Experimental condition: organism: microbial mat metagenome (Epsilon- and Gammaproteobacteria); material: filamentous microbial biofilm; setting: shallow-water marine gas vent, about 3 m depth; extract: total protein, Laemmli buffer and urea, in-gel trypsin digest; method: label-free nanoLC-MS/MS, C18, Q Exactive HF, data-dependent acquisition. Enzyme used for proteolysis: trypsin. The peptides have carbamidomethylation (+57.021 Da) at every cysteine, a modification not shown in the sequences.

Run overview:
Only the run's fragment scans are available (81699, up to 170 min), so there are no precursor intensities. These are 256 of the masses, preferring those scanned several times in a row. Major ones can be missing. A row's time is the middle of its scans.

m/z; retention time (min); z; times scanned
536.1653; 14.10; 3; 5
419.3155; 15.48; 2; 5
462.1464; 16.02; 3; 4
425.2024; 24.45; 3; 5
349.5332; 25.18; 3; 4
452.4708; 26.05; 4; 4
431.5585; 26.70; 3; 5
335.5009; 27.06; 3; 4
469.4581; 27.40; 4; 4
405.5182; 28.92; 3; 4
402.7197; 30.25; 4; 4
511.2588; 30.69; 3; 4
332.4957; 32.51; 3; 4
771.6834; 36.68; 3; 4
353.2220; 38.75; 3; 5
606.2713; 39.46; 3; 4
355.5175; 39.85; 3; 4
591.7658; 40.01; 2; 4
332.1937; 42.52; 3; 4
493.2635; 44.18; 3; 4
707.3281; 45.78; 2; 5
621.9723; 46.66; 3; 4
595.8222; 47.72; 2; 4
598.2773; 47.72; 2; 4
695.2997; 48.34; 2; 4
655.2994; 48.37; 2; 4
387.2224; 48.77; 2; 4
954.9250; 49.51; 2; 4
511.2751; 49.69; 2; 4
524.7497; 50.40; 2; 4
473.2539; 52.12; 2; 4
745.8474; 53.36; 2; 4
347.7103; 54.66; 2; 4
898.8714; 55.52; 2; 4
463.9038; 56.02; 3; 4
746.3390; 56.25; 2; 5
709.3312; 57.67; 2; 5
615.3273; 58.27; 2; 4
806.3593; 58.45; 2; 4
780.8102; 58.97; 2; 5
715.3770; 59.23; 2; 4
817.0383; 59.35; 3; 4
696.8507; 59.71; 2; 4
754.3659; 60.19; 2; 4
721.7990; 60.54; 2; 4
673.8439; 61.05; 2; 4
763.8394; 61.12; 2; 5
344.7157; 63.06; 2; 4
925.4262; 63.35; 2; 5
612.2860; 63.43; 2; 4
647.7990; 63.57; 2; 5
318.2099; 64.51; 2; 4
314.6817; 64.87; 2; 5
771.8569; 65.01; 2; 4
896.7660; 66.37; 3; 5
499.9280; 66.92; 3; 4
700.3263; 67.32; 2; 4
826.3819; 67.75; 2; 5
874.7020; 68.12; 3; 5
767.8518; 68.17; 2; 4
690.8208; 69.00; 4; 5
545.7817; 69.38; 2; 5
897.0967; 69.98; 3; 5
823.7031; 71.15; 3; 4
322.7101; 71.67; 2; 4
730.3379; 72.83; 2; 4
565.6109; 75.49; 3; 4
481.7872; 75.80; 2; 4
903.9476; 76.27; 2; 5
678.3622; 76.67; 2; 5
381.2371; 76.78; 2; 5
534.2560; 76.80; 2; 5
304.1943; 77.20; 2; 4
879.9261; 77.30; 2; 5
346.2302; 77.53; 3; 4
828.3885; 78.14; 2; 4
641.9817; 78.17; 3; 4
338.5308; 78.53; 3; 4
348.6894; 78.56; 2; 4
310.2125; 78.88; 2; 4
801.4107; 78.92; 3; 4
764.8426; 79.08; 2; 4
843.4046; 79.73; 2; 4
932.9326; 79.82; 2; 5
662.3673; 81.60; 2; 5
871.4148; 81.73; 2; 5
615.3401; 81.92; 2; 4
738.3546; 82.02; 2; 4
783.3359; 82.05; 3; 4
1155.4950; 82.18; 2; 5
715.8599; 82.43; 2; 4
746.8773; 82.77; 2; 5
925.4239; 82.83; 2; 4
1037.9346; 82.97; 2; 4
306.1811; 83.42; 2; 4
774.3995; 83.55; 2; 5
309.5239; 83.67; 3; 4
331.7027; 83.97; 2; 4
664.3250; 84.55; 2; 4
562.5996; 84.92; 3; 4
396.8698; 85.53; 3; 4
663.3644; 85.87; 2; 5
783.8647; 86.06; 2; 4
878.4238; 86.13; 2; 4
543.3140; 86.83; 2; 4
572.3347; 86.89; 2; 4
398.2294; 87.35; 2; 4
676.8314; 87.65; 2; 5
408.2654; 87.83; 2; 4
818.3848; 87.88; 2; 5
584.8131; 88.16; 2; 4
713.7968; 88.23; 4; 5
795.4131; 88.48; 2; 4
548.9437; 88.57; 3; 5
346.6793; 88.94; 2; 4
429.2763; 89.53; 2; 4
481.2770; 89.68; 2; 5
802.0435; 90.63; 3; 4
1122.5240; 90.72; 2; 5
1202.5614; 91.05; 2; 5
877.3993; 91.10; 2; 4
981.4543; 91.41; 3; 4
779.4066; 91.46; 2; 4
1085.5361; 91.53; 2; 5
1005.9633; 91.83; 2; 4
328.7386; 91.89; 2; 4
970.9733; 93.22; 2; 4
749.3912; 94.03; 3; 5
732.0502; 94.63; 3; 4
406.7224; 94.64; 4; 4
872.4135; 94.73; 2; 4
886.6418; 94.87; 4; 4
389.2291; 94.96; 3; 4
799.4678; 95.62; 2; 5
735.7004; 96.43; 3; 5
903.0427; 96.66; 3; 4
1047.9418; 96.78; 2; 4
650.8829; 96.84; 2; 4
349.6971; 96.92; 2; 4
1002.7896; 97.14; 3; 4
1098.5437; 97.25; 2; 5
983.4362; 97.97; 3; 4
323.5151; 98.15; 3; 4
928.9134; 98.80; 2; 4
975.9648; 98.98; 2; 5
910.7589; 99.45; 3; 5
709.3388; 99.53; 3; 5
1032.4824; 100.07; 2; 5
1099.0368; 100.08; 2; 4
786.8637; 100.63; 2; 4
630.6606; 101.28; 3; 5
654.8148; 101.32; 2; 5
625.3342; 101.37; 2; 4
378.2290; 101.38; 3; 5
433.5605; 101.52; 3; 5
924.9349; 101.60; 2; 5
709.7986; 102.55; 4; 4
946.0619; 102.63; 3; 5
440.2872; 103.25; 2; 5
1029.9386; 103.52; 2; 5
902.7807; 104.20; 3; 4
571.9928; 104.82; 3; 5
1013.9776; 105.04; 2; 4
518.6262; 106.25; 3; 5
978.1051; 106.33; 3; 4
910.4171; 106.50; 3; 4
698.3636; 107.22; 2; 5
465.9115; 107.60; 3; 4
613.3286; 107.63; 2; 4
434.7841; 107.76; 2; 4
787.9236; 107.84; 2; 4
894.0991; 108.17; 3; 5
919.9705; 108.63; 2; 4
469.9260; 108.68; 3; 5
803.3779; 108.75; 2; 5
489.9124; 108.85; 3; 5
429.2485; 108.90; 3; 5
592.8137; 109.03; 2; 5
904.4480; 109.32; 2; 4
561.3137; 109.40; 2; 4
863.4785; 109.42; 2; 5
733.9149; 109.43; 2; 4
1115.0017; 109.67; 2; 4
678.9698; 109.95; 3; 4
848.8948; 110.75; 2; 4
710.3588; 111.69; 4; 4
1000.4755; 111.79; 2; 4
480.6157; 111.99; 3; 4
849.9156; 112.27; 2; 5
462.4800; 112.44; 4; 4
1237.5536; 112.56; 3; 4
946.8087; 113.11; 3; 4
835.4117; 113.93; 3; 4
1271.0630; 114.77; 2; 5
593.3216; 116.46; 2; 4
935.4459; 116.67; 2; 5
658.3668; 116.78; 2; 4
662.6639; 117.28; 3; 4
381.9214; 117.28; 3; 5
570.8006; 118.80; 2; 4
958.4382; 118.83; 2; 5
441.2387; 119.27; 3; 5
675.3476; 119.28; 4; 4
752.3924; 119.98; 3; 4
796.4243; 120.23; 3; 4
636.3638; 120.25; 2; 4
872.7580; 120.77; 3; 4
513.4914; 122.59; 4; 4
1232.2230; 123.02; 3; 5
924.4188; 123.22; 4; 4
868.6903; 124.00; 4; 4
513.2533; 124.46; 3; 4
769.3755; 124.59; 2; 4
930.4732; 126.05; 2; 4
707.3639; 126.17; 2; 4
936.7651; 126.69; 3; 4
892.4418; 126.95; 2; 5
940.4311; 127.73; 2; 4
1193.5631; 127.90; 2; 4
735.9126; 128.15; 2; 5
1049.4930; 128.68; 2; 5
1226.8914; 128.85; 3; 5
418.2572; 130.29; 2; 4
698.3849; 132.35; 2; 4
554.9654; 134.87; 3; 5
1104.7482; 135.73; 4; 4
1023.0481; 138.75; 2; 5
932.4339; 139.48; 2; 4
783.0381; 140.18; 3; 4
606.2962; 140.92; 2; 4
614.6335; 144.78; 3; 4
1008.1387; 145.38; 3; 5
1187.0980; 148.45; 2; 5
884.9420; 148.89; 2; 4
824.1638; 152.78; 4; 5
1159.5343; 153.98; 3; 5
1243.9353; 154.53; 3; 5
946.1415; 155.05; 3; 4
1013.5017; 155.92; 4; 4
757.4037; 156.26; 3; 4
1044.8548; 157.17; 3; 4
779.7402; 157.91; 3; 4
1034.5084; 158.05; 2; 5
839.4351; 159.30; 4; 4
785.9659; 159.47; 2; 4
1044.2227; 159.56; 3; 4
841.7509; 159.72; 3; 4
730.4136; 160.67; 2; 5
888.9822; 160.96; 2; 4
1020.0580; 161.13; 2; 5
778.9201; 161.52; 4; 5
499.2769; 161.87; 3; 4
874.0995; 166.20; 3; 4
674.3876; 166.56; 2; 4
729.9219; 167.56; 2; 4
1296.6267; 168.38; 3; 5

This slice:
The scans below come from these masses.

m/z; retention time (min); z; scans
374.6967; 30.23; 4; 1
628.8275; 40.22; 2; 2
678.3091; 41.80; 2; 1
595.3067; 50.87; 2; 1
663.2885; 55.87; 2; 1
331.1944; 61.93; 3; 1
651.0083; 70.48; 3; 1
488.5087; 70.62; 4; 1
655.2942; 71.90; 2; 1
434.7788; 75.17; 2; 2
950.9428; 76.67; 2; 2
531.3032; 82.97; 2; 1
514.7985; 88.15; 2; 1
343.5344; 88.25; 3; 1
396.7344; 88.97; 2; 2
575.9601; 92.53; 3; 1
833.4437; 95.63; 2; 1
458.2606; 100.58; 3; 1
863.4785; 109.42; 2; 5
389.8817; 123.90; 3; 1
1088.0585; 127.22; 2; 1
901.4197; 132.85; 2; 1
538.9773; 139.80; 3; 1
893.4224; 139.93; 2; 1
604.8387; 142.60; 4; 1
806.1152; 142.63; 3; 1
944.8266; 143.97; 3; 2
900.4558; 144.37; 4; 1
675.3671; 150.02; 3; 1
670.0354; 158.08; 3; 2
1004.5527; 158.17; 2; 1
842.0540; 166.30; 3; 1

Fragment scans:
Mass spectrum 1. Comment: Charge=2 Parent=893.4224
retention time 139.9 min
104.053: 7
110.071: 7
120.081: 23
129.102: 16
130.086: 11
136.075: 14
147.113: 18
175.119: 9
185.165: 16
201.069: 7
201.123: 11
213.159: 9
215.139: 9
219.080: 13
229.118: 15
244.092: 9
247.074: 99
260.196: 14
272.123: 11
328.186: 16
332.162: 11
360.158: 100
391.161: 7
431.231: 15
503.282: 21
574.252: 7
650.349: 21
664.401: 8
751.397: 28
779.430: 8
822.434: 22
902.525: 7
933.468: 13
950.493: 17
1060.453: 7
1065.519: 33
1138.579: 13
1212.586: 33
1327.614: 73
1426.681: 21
Putative peptide: MDLVDFDQATFNEIK (99%)
Labelled peaks: imm M (104.053), imm F (120.081), y1-H2O (129.102), y1-NH3 (130.086), y1 (147.113), internal LV-CO (185.165), internal DL-CO (201.123), internal LV (213.159), a2 (219.080), internal DL (229.118), internal DQ (244.092), b2 (247.074), y2 (260.196), internal DLV (328.186), a3 (332.162), b3 (360.158), internal FDQ (391.161), y4 (503.282), b5 (574.252), y5 (650.349), y6 (751.397), y7 (822.434), y8-NH3 (933.468), y8 (950.493), y9 (1065.519), y10 (1212.586), y11 (1327.614), y12 (1426.681)

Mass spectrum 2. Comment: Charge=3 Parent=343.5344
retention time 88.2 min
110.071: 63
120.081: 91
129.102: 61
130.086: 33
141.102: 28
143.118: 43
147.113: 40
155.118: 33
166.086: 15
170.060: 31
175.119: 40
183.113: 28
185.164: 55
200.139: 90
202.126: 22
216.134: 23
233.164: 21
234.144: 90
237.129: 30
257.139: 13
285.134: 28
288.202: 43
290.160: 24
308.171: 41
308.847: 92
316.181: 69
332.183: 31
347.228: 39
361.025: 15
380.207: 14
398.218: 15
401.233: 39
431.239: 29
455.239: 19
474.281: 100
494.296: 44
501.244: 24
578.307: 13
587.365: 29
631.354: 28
Putative peptide: NIGLHFISK (99%)
Labelled peaks: imm H (110.071), imm F (120.081), y1-H2O (129.102), y1-NH3 (130.086), y1 (147.113), a2 (200.139), y2-H2O (216.134), y2 (234.144), internal HF-CO (257.139), internal HF (285.134), internal GLH (308.171), y5²⁺ (316.181), y3 (347.228), internal LHF (398.218), y7²⁺ (401.233), internal GLHF (455.239), y4 (494.296), y5 (631.354)

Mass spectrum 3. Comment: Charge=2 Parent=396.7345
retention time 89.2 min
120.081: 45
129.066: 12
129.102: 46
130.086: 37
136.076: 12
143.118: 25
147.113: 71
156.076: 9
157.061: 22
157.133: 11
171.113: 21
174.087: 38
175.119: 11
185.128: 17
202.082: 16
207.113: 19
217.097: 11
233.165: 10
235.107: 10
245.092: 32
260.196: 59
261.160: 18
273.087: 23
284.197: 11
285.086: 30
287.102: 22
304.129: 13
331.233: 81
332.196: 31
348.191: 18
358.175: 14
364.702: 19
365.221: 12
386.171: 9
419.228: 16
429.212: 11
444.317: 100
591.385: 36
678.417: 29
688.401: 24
Putative peptide: NSFLALK (95%)
Labelled peaks: imm F (120.081), y1-H2O (129.102), y1-NH3 (130.086), y1 (147.113), internal LA-CO (157.133), a2 (174.087), internal LA (185.128), b2 (202.082), internal SF-CO (207.113), internal SF-H2O (217.097), internal FL-CO (233.165), internal SF (235.107), y2 (260.196), internal FL (261.160), y3 (331.233), internal FLA (332.196), internal SFL (348.191), internal SFLA (419.228), y4 (444.317), y5 (591.385), y6 (678.417)

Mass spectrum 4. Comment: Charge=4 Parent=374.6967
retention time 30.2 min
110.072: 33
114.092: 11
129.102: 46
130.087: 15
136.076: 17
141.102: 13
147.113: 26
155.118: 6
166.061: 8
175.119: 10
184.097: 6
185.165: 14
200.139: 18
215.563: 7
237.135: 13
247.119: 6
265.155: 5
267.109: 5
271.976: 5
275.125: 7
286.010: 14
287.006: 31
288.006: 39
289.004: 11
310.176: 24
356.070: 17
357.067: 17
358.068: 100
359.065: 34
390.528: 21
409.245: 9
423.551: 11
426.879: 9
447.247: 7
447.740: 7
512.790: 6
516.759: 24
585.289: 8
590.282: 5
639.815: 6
Putative peptide: NIVHHENDKVYK (95%)
Labelled peaks: imm H (110.072), y1-H2O (129.102), y1-NH3 (130.087), imm Y (136.076), y1 (147.113), a2 (200.139), y2 (310.176), y9³⁺ (390.528), y3 (409.245), y10³⁺ (423.551), y8²⁺ (516.759), y9²⁺ (585.289)

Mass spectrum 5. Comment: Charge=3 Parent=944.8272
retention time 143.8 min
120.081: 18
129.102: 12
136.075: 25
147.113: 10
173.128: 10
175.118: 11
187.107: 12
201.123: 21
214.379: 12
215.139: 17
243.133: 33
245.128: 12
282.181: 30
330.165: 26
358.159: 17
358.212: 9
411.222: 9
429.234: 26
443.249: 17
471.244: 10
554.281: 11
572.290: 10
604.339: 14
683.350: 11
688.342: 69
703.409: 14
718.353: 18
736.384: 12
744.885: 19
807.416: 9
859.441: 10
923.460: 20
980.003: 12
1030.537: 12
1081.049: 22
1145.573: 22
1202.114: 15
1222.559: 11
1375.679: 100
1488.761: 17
Putative peptide: VSLEIETTIEDILPGSGTSADRPTTTK at M+1 (90%)
Labelled peaks: y1-H2O (129.102), y1 (147.113), internal SL-CO (173.128), b2 (187.107), internal SL (201.123), internal TI (215.139), internal LE (243.133), b3-H2O (282.181), internal SLE (330.165), internal IED (358.159), b4-H2O (411.222), b4 (429.234), internal SLEI (443.249), internal IEDI (471.244), y14²⁺ (688.342), y6 (703.409), y15²⁺ (744.885), y18²⁺ (923.460), y19²⁺ (980.003), y20²⁺ (1030.537), y21²⁺ (1081.049), y22²⁺ (1145.573), y23²⁺ (1202.114), y14 (1375.679), y15 (1488.761)

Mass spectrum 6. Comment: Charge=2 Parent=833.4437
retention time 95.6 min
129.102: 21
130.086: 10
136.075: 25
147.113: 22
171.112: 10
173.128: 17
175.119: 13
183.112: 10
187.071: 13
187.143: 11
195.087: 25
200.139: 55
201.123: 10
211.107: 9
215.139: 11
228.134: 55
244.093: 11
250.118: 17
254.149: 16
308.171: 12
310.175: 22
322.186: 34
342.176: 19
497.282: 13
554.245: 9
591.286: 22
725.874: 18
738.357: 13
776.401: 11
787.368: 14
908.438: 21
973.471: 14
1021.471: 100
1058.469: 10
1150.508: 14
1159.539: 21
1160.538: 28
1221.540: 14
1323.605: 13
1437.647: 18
Putative peptide: LTGIRGYLPENEFR at M+1 (70%) or another sequence or form (30%)
Labelled peaks: imm Y (136.075), y1 (175.119), a2 (187.143), b2 (215.139), b3-H2O (254.149), y2 (322.186), y12²⁺ (725.874), y13²⁺ (776.401)

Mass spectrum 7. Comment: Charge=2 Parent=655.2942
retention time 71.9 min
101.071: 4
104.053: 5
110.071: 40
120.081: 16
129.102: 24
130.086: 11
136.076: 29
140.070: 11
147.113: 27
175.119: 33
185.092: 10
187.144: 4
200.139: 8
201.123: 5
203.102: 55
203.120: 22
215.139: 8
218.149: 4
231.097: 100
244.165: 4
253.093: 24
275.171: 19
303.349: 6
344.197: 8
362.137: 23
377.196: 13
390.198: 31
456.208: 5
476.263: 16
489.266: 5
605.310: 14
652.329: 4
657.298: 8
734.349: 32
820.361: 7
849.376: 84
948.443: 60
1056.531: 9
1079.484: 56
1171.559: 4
Putative peptide: TEMVDEEVAMR (99%)
Labelled peaks: imm M (104.053), y1 (175.119), a2 (203.102), b2 (231.097), b3 (362.137), y3 (377.196), y4 (476.263), y5 (605.310), y6 (734.349), y7 (849.376), y8 (948.443), y9 (1079.484)

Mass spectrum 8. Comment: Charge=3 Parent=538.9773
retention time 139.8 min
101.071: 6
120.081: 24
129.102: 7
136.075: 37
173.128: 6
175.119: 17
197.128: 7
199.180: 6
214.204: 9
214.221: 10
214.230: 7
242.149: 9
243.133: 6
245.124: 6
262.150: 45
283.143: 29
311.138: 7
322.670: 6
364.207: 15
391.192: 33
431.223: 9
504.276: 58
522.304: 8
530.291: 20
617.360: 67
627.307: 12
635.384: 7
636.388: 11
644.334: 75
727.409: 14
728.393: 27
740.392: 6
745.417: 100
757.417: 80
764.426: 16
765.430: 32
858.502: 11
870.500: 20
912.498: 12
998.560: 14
Putative peptide: KGSTGVNLLQLLESR (99%)
Labelled peaks: imm Q (101.071), y1 (175.119), internal LQ (242.149), internal LE (243.133), y2-NH3 (245.124), y2 (262.150), b7²⁺ (322.670), y6-H2O²⁺ (364.207), y3 (391.192), b5 (431.223), y4 (504.276), b6 (530.291), y5 (617.360), b7-NH3 (627.307), b7 (644.334), y6-H2O (727.409), y6-NH3 (728.393), b8-NH3 (740.392), y6 (745.417), b8 (757.417), y7 (858.502), b9 (870.500), b10 (998.560)

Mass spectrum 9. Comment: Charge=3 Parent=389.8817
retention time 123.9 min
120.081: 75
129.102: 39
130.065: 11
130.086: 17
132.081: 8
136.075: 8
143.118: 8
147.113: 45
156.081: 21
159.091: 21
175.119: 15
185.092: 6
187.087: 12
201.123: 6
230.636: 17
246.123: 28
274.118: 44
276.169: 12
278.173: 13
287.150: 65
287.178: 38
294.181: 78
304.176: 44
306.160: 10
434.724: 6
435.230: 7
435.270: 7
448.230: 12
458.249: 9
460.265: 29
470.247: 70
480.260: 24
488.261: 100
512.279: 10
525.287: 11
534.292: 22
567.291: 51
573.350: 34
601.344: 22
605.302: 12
Putative peptide: FRPSLSWFK (99%)
Labelled peaks: imm F (120.081), y1-H2O (129.102), y1-NH3 (130.086), y1 (147.113), imm W (159.091), internal PS (185.092), internal SL (201.123), internal SW-CO (246.123), internal SW (274.118), y2-H2O (276.169), b2-NH3 (287.150), y2 (294.181), b2 (304.176), a4 (460.265), b4-H2O (470.247), y3 (480.260), b4 (488.261), y4 (567.291), a5 (573.350), b5 (601.344)

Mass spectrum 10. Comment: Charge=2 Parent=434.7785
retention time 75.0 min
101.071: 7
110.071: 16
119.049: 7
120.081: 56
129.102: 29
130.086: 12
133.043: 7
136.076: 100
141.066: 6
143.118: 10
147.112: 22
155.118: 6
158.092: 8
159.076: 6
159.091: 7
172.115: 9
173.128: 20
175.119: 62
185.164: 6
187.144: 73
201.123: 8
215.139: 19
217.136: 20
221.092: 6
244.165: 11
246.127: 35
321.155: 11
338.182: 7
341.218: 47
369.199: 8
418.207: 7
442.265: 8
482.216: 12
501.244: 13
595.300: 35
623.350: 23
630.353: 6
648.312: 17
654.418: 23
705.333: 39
Putative peptide: TIVLTPPK (99%)
Labelled peaks: y1-H2O (129.102), y1-NH3 (130.086), y1 (147.112), a2 (187.144), b2 (215.139), y2 (244.165), y3 (341.218), y4 (442.265), y6 (654.418)

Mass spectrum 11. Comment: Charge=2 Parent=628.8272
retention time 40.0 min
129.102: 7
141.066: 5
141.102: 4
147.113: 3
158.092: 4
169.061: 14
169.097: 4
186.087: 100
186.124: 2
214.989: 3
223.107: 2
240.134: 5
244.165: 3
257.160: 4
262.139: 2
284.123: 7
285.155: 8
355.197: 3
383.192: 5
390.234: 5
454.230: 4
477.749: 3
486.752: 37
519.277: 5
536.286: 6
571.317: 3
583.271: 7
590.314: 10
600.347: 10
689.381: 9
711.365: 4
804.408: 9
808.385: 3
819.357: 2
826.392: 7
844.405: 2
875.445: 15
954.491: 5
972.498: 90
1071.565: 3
Putative peptide: ANVPADVAEKDK (99%)
Labelled peaks: y1-H2O (129.102), internal PA-CO (141.102), y1 (147.113), a2 (158.092), b2-NH3 (169.061), internal PA (169.097), b2 (186.087), a3 (257.160), y2 (262.139), internal PAD (284.123), b3 (285.155), internal VPAD (383.192), y3 (390.234), internal PADVA (454.230), y9-H2O²⁺ (477.749), y9²⁺ (486.752), y4 (519.277), y10²⁺ (536.286), internal PADVAE (583.271), y5 (590.314), y6 (689.381), y7 (804.408), y8 (875.445), y9-H2O (954.491), y9 (972.498), y10 (1071.565)

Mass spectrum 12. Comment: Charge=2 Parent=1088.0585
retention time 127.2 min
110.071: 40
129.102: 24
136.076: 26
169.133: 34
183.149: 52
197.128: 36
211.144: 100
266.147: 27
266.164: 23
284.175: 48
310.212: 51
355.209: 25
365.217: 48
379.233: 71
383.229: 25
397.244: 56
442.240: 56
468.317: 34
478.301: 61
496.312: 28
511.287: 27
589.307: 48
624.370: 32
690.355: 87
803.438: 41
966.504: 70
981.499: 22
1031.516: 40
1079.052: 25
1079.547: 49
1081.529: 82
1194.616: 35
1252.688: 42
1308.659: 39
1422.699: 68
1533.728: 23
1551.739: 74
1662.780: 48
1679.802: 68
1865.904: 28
Putative peptide: not identified

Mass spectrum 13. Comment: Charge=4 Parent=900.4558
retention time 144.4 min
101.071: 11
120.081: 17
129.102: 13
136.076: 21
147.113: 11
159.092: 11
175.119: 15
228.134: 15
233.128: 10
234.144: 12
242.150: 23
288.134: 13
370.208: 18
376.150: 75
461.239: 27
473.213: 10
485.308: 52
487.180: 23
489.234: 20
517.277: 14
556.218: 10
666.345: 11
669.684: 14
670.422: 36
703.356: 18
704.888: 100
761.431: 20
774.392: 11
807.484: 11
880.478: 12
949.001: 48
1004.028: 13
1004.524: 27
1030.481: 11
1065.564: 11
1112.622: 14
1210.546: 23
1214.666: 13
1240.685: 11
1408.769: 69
Putative peptide: LQQFWAEQGCNIVQPYDIPAGAGTFHPATLLR (90%)
Labelled peaks: imm Q (101.071), imm F (120.081), imm Y (136.076), imm W (159.092), y1 (175.119), internal NI (228.134), b2 (242.150), b3 (370.208), internal PYD (376.150), y4-NH3 (485.308), internal PYDI (489.234), b4 (517.277), y6 (670.422), b5 (703.356), y14²⁺ (704.888), y15²⁺ (761.431), b6 (774.392), y7 (807.484), y18²⁺ (949.001), y19-H2O²⁺ (1004.028), y19-NH3²⁺ (1004.524), y10 (1112.622), y12 (1240.685), y14 (1408.769)

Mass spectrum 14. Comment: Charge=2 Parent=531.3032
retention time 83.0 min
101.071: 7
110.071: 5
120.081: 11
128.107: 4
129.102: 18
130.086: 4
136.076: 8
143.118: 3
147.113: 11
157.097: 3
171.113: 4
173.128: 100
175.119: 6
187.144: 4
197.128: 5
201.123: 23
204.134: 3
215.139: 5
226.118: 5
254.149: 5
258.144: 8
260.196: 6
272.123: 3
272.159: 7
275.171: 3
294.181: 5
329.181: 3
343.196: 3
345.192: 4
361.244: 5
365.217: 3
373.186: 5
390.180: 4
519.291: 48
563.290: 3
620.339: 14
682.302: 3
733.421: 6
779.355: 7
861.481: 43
Putative peptide: TVGAITPGAFK (99%)
Labelled peaks: imm F (120.081), y1-H2O (129.102), y1-NH3 (130.086), y1 (147.113), internal VG (157.097), a2 (173.128), internal IT-CO (187.144), internal IT-H2O (197.128), b2 (201.123), internal IT (215.139), internal PGA (226.118), b3 (258.144), y2 (294.181), b4 (329.181), internal GAIT (343.196), y3 (365.217), internal PGAF (373.186), y5 (519.291), y6 (620.339), y7 (733.421), y9 (861.481)

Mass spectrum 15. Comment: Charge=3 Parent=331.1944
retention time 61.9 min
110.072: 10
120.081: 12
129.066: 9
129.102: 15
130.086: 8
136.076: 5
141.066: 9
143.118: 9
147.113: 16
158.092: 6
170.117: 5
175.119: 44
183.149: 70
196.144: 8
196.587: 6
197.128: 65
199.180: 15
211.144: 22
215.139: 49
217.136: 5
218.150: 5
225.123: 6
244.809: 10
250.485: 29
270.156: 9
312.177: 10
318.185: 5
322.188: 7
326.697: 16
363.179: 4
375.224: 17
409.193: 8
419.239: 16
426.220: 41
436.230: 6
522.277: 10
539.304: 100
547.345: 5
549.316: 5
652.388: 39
Putative peptide: EIPLLNHR (99%)
Labelled peaks: imm H (110.072), y1-NH3 (158.092), y1 (175.119), internal IP-CO (183.149), internal IP (211.144), a2 (215.139), b2-H2O (225.123), y6³⁺ (250.485), y4²⁺ (270.156), y2 (312.177), y5-NH3²⁺ (318.185), y5²⁺ (326.697), y6²⁺ (375.224), y3-NH3 (409.193), y3 (426.220), y4-NH3 (522.277), y4 (539.304), y5 (652.388)

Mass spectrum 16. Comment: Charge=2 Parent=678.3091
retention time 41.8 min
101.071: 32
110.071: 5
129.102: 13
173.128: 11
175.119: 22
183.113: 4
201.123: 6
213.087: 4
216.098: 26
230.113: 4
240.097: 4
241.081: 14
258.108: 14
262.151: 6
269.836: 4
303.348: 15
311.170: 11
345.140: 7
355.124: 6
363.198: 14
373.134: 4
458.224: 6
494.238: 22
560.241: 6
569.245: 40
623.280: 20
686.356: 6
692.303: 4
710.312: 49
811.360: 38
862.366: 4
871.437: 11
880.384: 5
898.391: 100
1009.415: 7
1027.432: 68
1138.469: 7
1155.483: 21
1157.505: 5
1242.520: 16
Putative peptide: unknown

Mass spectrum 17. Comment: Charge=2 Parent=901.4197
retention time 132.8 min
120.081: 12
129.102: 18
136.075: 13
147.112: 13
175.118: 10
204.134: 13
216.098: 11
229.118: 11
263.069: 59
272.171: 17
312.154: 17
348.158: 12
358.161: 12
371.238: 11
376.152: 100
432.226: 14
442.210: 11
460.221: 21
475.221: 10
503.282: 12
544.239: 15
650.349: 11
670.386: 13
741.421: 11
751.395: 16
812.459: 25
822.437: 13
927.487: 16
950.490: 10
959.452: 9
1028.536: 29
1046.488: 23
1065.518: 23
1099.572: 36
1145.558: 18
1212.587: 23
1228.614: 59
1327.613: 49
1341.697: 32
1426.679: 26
Compared with scan 1, the neutral mass is about 15.99 Da heavier. Recurring here: that scan's y5, y6, y7, y8, y9, y10, y11 and y12. Shifted by that mass: scan 1's b2 to 263.069, b3 to 376.152.
Putative peptide: M(ox)DLVDFDQATFNEIK (99%)
Labelled peaks: imm F (120.081), y1-H2O (129.102), y1 (147.112), internal DL (229.118), b2 (263.069), b3-CH4SO (312.154), a3 (348.158), b3 (376.152), b4 (475.221), y4 (503.282), y5 (650.349), y6 (751.395), y7 (822.437), y8 (950.490), y9 (1065.518), y10 (1212.587), y11 (1327.613), y12 (1426.679)

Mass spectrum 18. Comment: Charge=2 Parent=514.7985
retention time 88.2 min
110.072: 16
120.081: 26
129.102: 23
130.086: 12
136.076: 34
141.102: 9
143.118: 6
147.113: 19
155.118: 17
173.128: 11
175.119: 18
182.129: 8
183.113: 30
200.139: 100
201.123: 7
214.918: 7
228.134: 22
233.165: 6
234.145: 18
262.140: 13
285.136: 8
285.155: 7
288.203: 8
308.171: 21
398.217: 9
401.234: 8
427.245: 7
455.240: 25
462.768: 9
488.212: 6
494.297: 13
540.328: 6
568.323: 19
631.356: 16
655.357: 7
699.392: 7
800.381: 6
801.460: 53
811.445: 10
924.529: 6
The same neutral mass as scan 2, in a different charge state and at about the same time. Recurring here: that scan's y1, y2, y4, y5 and y7²⁺.
Putative peptide: NIGLHFISK (99%)
Labelled peaks: imm H (110.072), imm F (120.081), y1-H2O (129.102), y1-NH3 (130.086), y1 (147.113), internal IS-CO (173.128), internal IS-H2O (183.113), a2 (200.139), internal IS (201.123), b2 (228.134), y2 (234.145), internal HF (285.136), b3 (285.155), internal GLH (308.171), internal LHF (398.217), y7²⁺ (401.234), internal GLHF (455.240), y4 (494.297), y5 (631.356), y7 (801.460)

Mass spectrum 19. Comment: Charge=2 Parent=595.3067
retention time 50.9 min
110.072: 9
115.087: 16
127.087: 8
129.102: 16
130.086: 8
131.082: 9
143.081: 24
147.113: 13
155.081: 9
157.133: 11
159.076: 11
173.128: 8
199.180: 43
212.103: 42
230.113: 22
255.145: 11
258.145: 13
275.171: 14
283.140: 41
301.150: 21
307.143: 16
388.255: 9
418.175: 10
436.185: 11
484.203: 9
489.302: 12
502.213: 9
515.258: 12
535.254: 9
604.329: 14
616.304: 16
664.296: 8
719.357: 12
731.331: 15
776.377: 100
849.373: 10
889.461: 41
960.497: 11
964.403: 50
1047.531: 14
Putative peptide: AASAIGDDTLQK (99%)
Labelled peaks: a2 (115.087), y1-H2O (129.102), y1-NH3 (130.086), internal AS-CO (131.082), b2 (143.081), y1 (147.113), internal AS (159.076), b3-H2O (212.103), b3 (230.113), y2-NH3 (258.145), y2 (275.171), b4-H2O (283.140), b4 (301.150), y3 (388.255), y4 (489.302), y10-H2O²⁺ (515.258), y5 (604.329), y6 (719.357), y7 (776.377), y8 (889.461), y9 (960.497), y10 (1047.531)

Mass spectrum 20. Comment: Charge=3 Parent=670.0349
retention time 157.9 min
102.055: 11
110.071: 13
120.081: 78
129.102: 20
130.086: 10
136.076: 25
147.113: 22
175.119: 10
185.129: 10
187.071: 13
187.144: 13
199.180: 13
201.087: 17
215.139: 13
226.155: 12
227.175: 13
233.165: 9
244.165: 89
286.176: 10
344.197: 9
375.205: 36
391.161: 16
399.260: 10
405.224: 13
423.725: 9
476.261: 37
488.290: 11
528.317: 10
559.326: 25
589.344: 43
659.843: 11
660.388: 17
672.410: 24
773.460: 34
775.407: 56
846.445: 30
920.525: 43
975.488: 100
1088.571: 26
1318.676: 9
Putative peptide: HGPIALADAELFTIALMPK (99%)
Labelled peaks: imm E (102.055), imm H (110.071), imm F (120.081), y1-H2O (129.102), y1-NH3 (130.086), y1 (147.113), internal IA (185.129), internal AD (187.071), internal TI-CO (187.144), internal AE (201.087), internal TI (215.139), y2-H2O (226.155), y2 (244.165), internal TIA (286.176), y3 (375.205), internal TIAL (399.260), b4 (405.224), b9²⁺ (423.725), b5 (476.261), y4 (488.290), y5 (559.326), b6 (589.344), b13-H2O²⁺ (659.843), y6 (672.410), y7 (773.460), b8 (775.407), b9 (846.445), y8 (920.525), b10 (975.488), b11 (1088.571), b13-H2O (1318.676)

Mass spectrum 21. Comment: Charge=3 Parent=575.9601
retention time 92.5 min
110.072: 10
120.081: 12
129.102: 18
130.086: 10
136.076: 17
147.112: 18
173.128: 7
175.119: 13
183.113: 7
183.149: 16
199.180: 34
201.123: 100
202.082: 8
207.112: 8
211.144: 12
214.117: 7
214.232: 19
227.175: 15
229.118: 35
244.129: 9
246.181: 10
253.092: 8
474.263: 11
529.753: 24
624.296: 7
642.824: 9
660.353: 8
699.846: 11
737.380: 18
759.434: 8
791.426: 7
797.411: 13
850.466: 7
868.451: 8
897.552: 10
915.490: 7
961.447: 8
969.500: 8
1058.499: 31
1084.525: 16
Putative peptide: DLVNSLDTAHEEGVVK (99%)
Labelled peaks: imm H (110.072), y1-H2O (129.102), y1-NH3 (130.086), y1 (147.112), y3²⁺ (173.128), a2 (201.123), internal NS (202.082), internal VN (214.117), b2 (229.118), y2 (246.181), y12²⁺ (642.824), y6 (660.353), y13²⁺ (699.846), y7 (797.411), y8 (868.451), y9 (969.500), y10 (1084.525)

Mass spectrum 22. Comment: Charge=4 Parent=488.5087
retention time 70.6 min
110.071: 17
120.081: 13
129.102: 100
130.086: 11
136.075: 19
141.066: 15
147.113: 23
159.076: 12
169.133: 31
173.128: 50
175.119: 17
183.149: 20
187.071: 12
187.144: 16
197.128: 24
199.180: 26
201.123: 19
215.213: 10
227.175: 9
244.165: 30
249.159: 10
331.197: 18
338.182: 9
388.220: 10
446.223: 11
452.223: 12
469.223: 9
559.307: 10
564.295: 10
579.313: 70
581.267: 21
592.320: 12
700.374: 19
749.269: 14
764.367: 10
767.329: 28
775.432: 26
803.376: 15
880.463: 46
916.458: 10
Putative peptide: ADKNLHDIKIDELDSPK (99%)
Labelled peaks: imm H (110.071), y1-H2O (129.102), y1-NH3 (130.086), y1 (147.113), a2 (159.076), b2 (187.071), y2 (244.165), y3 (331.197), y4 (446.223), y5 (559.307), y7 (803.376), y8 (916.458)

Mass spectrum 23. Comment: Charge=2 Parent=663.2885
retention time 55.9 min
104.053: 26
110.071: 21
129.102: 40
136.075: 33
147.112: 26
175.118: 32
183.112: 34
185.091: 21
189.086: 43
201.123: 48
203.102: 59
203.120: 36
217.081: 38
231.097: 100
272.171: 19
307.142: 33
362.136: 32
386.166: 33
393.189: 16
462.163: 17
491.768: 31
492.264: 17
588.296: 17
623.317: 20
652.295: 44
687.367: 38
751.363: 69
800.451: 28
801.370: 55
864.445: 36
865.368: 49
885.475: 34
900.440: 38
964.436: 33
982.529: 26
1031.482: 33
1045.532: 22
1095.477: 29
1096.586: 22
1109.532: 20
Compared with scan 7, the neutral mass is about 15.99 Da heavier. The peaks in common include that scan's b2, b3 and y1. Shifted by that mass: that scan's y3 to 393.189, y7 to 865.368, y8 to 964.436, y9 to 1095.477.
Putative peptide: TEMVDEEVAM(ox)R (99%)
Labelled peaks: imm M (104.053), y1 (175.118), a2 (203.102), b2 (231.097), b3 (362.136), y3 (393.189), y7-CH4SO (801.370), y7 (865.368), y8-CH4SO (900.440), y8 (964.436), y9-CH4SO (1031.482), y9 (1095.477)

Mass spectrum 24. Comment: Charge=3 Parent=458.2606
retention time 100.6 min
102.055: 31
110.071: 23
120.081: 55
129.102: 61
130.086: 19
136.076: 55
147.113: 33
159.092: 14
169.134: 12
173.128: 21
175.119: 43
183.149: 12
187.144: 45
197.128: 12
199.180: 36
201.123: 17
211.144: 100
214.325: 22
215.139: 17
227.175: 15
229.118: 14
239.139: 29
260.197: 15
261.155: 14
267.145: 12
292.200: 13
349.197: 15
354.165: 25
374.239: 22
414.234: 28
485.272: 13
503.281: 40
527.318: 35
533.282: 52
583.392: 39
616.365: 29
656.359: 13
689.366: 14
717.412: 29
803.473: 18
Putative peptide: KGVELETLENLK (99%)
Labelled peaks: imm E (102.055), y1-H2O (129.102), y1-NH3 (130.086), y1 (147.113), y2 (260.197), y3 (374.239), b4 (414.234), y4-H2O (485.272), y4 (503.281), b5 (527.318), y5 (616.365), b6 (656.359), y6 (717.412)

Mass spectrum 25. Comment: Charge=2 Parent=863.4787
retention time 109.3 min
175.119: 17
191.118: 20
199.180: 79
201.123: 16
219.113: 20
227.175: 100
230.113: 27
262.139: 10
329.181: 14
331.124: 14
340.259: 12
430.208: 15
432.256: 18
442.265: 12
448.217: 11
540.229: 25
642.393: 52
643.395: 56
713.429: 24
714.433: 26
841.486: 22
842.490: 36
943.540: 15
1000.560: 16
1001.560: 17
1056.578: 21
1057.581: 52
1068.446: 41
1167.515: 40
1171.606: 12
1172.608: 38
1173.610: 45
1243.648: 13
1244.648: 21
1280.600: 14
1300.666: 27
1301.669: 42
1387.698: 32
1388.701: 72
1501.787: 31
Putative peptide: IIISGADGGTGAAPIGSIR (99%)
Labelled peaks: y1 (175.119), a2 (199.180), b2 (227.175), internal TGA (230.113), internal ISGA (329.181), internal SGAD (331.124), b3 (340.259), y4 (432.256), y6 (642.393), y7 (713.429), y9 (841.486), y12 (1056.578), y13 (1171.606)

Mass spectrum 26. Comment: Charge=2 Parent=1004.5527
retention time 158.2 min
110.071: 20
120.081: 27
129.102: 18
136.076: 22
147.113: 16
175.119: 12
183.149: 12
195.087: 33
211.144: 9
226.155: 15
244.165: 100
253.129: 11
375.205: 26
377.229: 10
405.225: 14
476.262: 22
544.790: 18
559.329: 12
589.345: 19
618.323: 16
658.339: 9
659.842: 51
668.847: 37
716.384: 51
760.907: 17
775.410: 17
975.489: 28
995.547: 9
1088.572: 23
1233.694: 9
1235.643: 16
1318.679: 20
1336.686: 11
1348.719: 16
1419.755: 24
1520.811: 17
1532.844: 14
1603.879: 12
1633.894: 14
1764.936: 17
The same neutral mass as scan 20, at another charge and at about the same time. Recurring here: that scan's b6, b8, b10, b11, y1, y2, y3 and y5.
Putative peptide: HGPIALADAELFTIALMPK (99%)
Labelled peaks: imm H (110.071), imm F (120.081), y1-H2O (129.102), y1 (147.113), internal PI-CO (183.149), b2 (195.087), internal PI (211.144), y2-H2O (226.155), y2 (244.165), y3 (375.205), a4 (377.229), b4 (405.225), b5 (476.262), b11²⁺ (544.790), y5 (559.329), b6 (589.345), b12²⁺ (618.323), b13-H2O²⁺ (659.842), b13²⁺ (668.847), b14-H2O²⁺ (716.384), b15²⁺ (760.907), b8 (775.410), b10 (975.489), p-H2O²⁺ (995.547), b11 (1088.572), y11 (1233.694), b12 (1235.643), b13-H2O (1318.679), b13 (1336.686), y12 (1348.719), y13 (1419.755), b15 (1520.811), y14 (1532.844), y15 (1603.879), b16 (1633.894), b17 (1764.936)

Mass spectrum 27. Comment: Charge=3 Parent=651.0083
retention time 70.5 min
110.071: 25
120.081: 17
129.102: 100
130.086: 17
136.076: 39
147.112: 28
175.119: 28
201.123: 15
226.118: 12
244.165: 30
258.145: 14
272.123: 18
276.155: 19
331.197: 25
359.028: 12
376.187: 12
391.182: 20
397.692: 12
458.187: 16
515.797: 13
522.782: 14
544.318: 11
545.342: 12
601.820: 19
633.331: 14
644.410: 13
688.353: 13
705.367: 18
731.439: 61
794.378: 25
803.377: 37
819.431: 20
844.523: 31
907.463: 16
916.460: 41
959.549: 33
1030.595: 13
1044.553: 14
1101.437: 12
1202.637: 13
The same neutral mass as scan 22, in a different charge state and at about the same time. The peaks in common include that scan's y1, y2, y3, y7 and y8.
Putative peptide: ADKNLHDIKIDELDSPK (99%)
Labelled peaks: imm H (110.071), y1-H2O (129.102), y1-NH3 (130.086), y1 (147.112), y2 (244.165), y3 (331.197), b7²⁺ (397.692), y9²⁺ (522.782), y6 (688.353), y12²⁺ (705.367), b7 (794.378), y7 (803.377), b8 (907.463), y8 (916.460), y9 (1044.553)

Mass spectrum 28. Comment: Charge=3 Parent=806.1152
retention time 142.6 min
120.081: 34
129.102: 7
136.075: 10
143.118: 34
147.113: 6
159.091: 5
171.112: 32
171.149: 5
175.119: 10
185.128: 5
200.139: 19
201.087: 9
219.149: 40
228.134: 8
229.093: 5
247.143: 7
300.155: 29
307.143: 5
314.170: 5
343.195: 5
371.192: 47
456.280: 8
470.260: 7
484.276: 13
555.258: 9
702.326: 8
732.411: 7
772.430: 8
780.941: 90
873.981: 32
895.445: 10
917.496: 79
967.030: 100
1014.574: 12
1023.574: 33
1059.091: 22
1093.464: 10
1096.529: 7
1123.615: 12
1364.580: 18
Putative peptide: GLEAIVSWPGHRVPCVLGVLTR (90%)
Labelled peaks: a2 (143.118), imm W (159.091), b2 (171.112), y1 (175.119), internal AI (185.128), internal EA (201.087), b3 (300.155), internal LEA (314.170), a4 (343.195), b4 (371.192), a5 (456.280), b5 (484.276), y13²⁺ (732.411), y14-NH3²⁺ (772.430), y14²⁺ (780.941), y15²⁺ (873.981), y16²⁺ (917.496), y17²⁺ (967.030), y9 (1014.574), y18²⁺ (1023.574), y19²⁺ (1059.091), y20²⁺ (1123.615)

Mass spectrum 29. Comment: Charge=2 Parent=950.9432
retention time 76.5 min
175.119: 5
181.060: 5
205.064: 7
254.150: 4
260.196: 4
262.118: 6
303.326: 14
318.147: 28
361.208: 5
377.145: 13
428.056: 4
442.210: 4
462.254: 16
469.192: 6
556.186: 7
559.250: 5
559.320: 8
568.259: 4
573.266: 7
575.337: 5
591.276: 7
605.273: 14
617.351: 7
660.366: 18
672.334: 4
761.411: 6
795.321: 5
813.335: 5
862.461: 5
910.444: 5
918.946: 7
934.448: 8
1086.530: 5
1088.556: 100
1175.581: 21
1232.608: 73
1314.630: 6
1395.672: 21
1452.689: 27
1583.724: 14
Putative peptide: IGM(ox)MGYGSPETTTGGNALK (99%)
Labelled peaks: internal GM(ox) (205.064), b3-CH4SO (254.150), y2 (260.196), b3 (318.147), b5-CH4SO (442.210), y6 (559.320), b6-CH4SO (605.273), y7 (660.366), y8 (761.411), b8-H2O (795.321), b8 (813.335), y9 (862.461), p-CH4SO²⁺ (918.946), y11 (1088.556), y12 (1175.581), y13 (1232.608), y14 (1395.672), y15 (1452.689), y16 (1583.724)

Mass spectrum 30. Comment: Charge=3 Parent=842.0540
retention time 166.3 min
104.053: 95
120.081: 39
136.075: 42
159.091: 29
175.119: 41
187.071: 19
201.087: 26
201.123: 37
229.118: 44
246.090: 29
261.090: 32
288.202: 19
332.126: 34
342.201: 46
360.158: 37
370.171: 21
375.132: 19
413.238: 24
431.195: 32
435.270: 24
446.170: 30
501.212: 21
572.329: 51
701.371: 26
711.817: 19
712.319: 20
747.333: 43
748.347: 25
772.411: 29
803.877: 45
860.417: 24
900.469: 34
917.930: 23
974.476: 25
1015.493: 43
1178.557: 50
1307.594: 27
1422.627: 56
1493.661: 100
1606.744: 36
Putative peptide: GPSDGTKRVDSDEITHEDWYSK at M+2 (45%) or another sequence or form (55%)
Labelled peaks: imm Y (136.075), imm W (159.091), y11²⁺ (711.817), y11²⁺+i (712.319), y9 (1178.557), y10 (1307.594), y11 (1422.627)

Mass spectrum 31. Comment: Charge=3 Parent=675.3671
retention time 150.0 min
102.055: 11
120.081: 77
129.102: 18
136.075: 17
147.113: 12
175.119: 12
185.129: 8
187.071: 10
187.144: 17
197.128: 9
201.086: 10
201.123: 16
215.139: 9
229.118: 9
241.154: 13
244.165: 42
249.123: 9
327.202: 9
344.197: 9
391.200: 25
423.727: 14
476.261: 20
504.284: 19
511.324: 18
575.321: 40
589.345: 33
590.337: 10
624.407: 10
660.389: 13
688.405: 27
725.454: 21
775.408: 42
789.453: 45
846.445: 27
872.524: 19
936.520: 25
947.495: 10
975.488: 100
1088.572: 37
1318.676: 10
Compared with scan 26, this peptide measures about 15.99 Da heavier. Shared peaks include scan 26's b5, b6, b8, b10, b11, y1 and y2. Shifted by that mass: scan 26's y3 to 391.200, y5 to 575.321.
Putative peptide: HGPIALADAELFTIALM(ox)PK (99%)
Labelled peaks: imm E (102.055), imm F (120.081), y1-H2O (129.102), y1 (147.113), internal IA (185.129), internal AD (187.071), internal TI-CO (187.144), internal TI-H2O (197.128), internal AE (201.086), internal TI (215.139), y2 (244.165), internal FT (249.123), y3-CH4SO (327.202), y3 (391.200), b9²⁺ (423.727), b5 (476.261), y4 (504.284), y5-CH4SO (511.324), y5 (575.321), b6 (589.345), y6-CH4SO (624.407), y6 (688.405), y7-CH4SO (725.454), b8 (775.408), y7 (789.453), b9 (846.445), y8-CH4SO (872.524), y8 (936.520), a10 (947.495), b10 (975.488), b11 (1088.572), b13-H2O (1318.676)

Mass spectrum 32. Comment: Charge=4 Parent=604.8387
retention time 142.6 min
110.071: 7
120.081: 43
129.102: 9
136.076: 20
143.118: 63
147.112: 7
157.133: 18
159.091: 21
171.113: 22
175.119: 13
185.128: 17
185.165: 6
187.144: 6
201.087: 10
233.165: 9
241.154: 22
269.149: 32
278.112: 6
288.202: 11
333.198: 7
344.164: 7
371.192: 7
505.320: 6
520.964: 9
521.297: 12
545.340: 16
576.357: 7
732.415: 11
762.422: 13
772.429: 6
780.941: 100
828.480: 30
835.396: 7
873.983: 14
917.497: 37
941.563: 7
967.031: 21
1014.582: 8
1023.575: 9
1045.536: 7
Same neutral mass as scan 28, in a different charge state and at about the same time. Shared peaks include scan 28's y1, y9, y13²⁺, y14²⁺, y15²⁺, y16²⁺, y17²⁺ and y18²⁺.
Putative peptide: GLEAIVSWPGHRVPCVLGVLTR (90%)
Labelled peaks: imm H (110.071), a2 (143.118), internal AI-CO (157.133), imm W (159.091), b2 (171.113), y1 (175.119), internal AI (185.128), internal EA (201.087), b4 (371.192), y14³⁺ (520.964), y14³⁺+i (521.297), y5 (545.340), y13²⁺ (732.415), y14-NH3²⁺ (772.429), y14²⁺ (780.941), y15²⁺ (873.983), y16²⁺ (917.497), y17²⁺ (967.031), y9 (1014.582), y18²⁺ (1023.575)

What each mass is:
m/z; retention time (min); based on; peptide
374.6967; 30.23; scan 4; NIVHHENDKVYK
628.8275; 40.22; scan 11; ANVPADVAEKDK
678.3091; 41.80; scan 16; not assigned
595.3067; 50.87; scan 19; AASAIGDDTLQK
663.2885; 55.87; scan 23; TEMVDEEVAM(ox)R
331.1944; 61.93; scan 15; EIPLLNHR
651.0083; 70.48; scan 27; ADKNLHDIKIDELDSPK
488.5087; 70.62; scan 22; ADKNLHDIKIDELDSPK
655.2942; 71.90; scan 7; TEMVDEEVAMR
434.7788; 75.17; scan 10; TIVLTPPK
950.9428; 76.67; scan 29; IGM(ox)MGYGSPETTTGGNALK
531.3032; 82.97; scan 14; TVGAITPGAFK
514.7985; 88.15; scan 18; NIGLHFISK
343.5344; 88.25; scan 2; NIGLHFISK
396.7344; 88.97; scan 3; NSFLALK
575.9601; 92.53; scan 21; DLVNSLDTAHEEGVVK
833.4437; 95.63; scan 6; LTGIRGYLPENEFR at M+1 (uncertain)
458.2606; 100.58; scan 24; KGVELETLENLK
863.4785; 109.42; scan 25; IIISGADGGTGAAPIGSIR
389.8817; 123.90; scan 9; FRPSLSWFK
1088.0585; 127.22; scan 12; not assigned
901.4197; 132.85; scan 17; M(ox)DLVDFDQATFNEIK
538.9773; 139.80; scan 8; KGSTGVNLLQLLESR
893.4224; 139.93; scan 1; MDLVDFDQATFNEIK
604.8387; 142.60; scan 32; GLEAIVSWPGHRVPCVLGVLTR
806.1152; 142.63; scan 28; GLEAIVSWPGHRVPCVLGVLTR
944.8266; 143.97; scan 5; VSLEIETTIEDILPGSGTSADRPTTTK at M+1
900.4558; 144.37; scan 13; LQQFWAEQGCNIVQPYDIPAGAGTFHPATLLR
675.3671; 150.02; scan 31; HGPIALADAELFTIALM(ox)PK
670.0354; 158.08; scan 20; HGPIALADAELFTIALMPK
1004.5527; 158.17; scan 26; HGPIALADAELFTIALMPK
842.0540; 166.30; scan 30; GPSDGTKRVDSDEITHEDWYSK at M+2 (only a guess)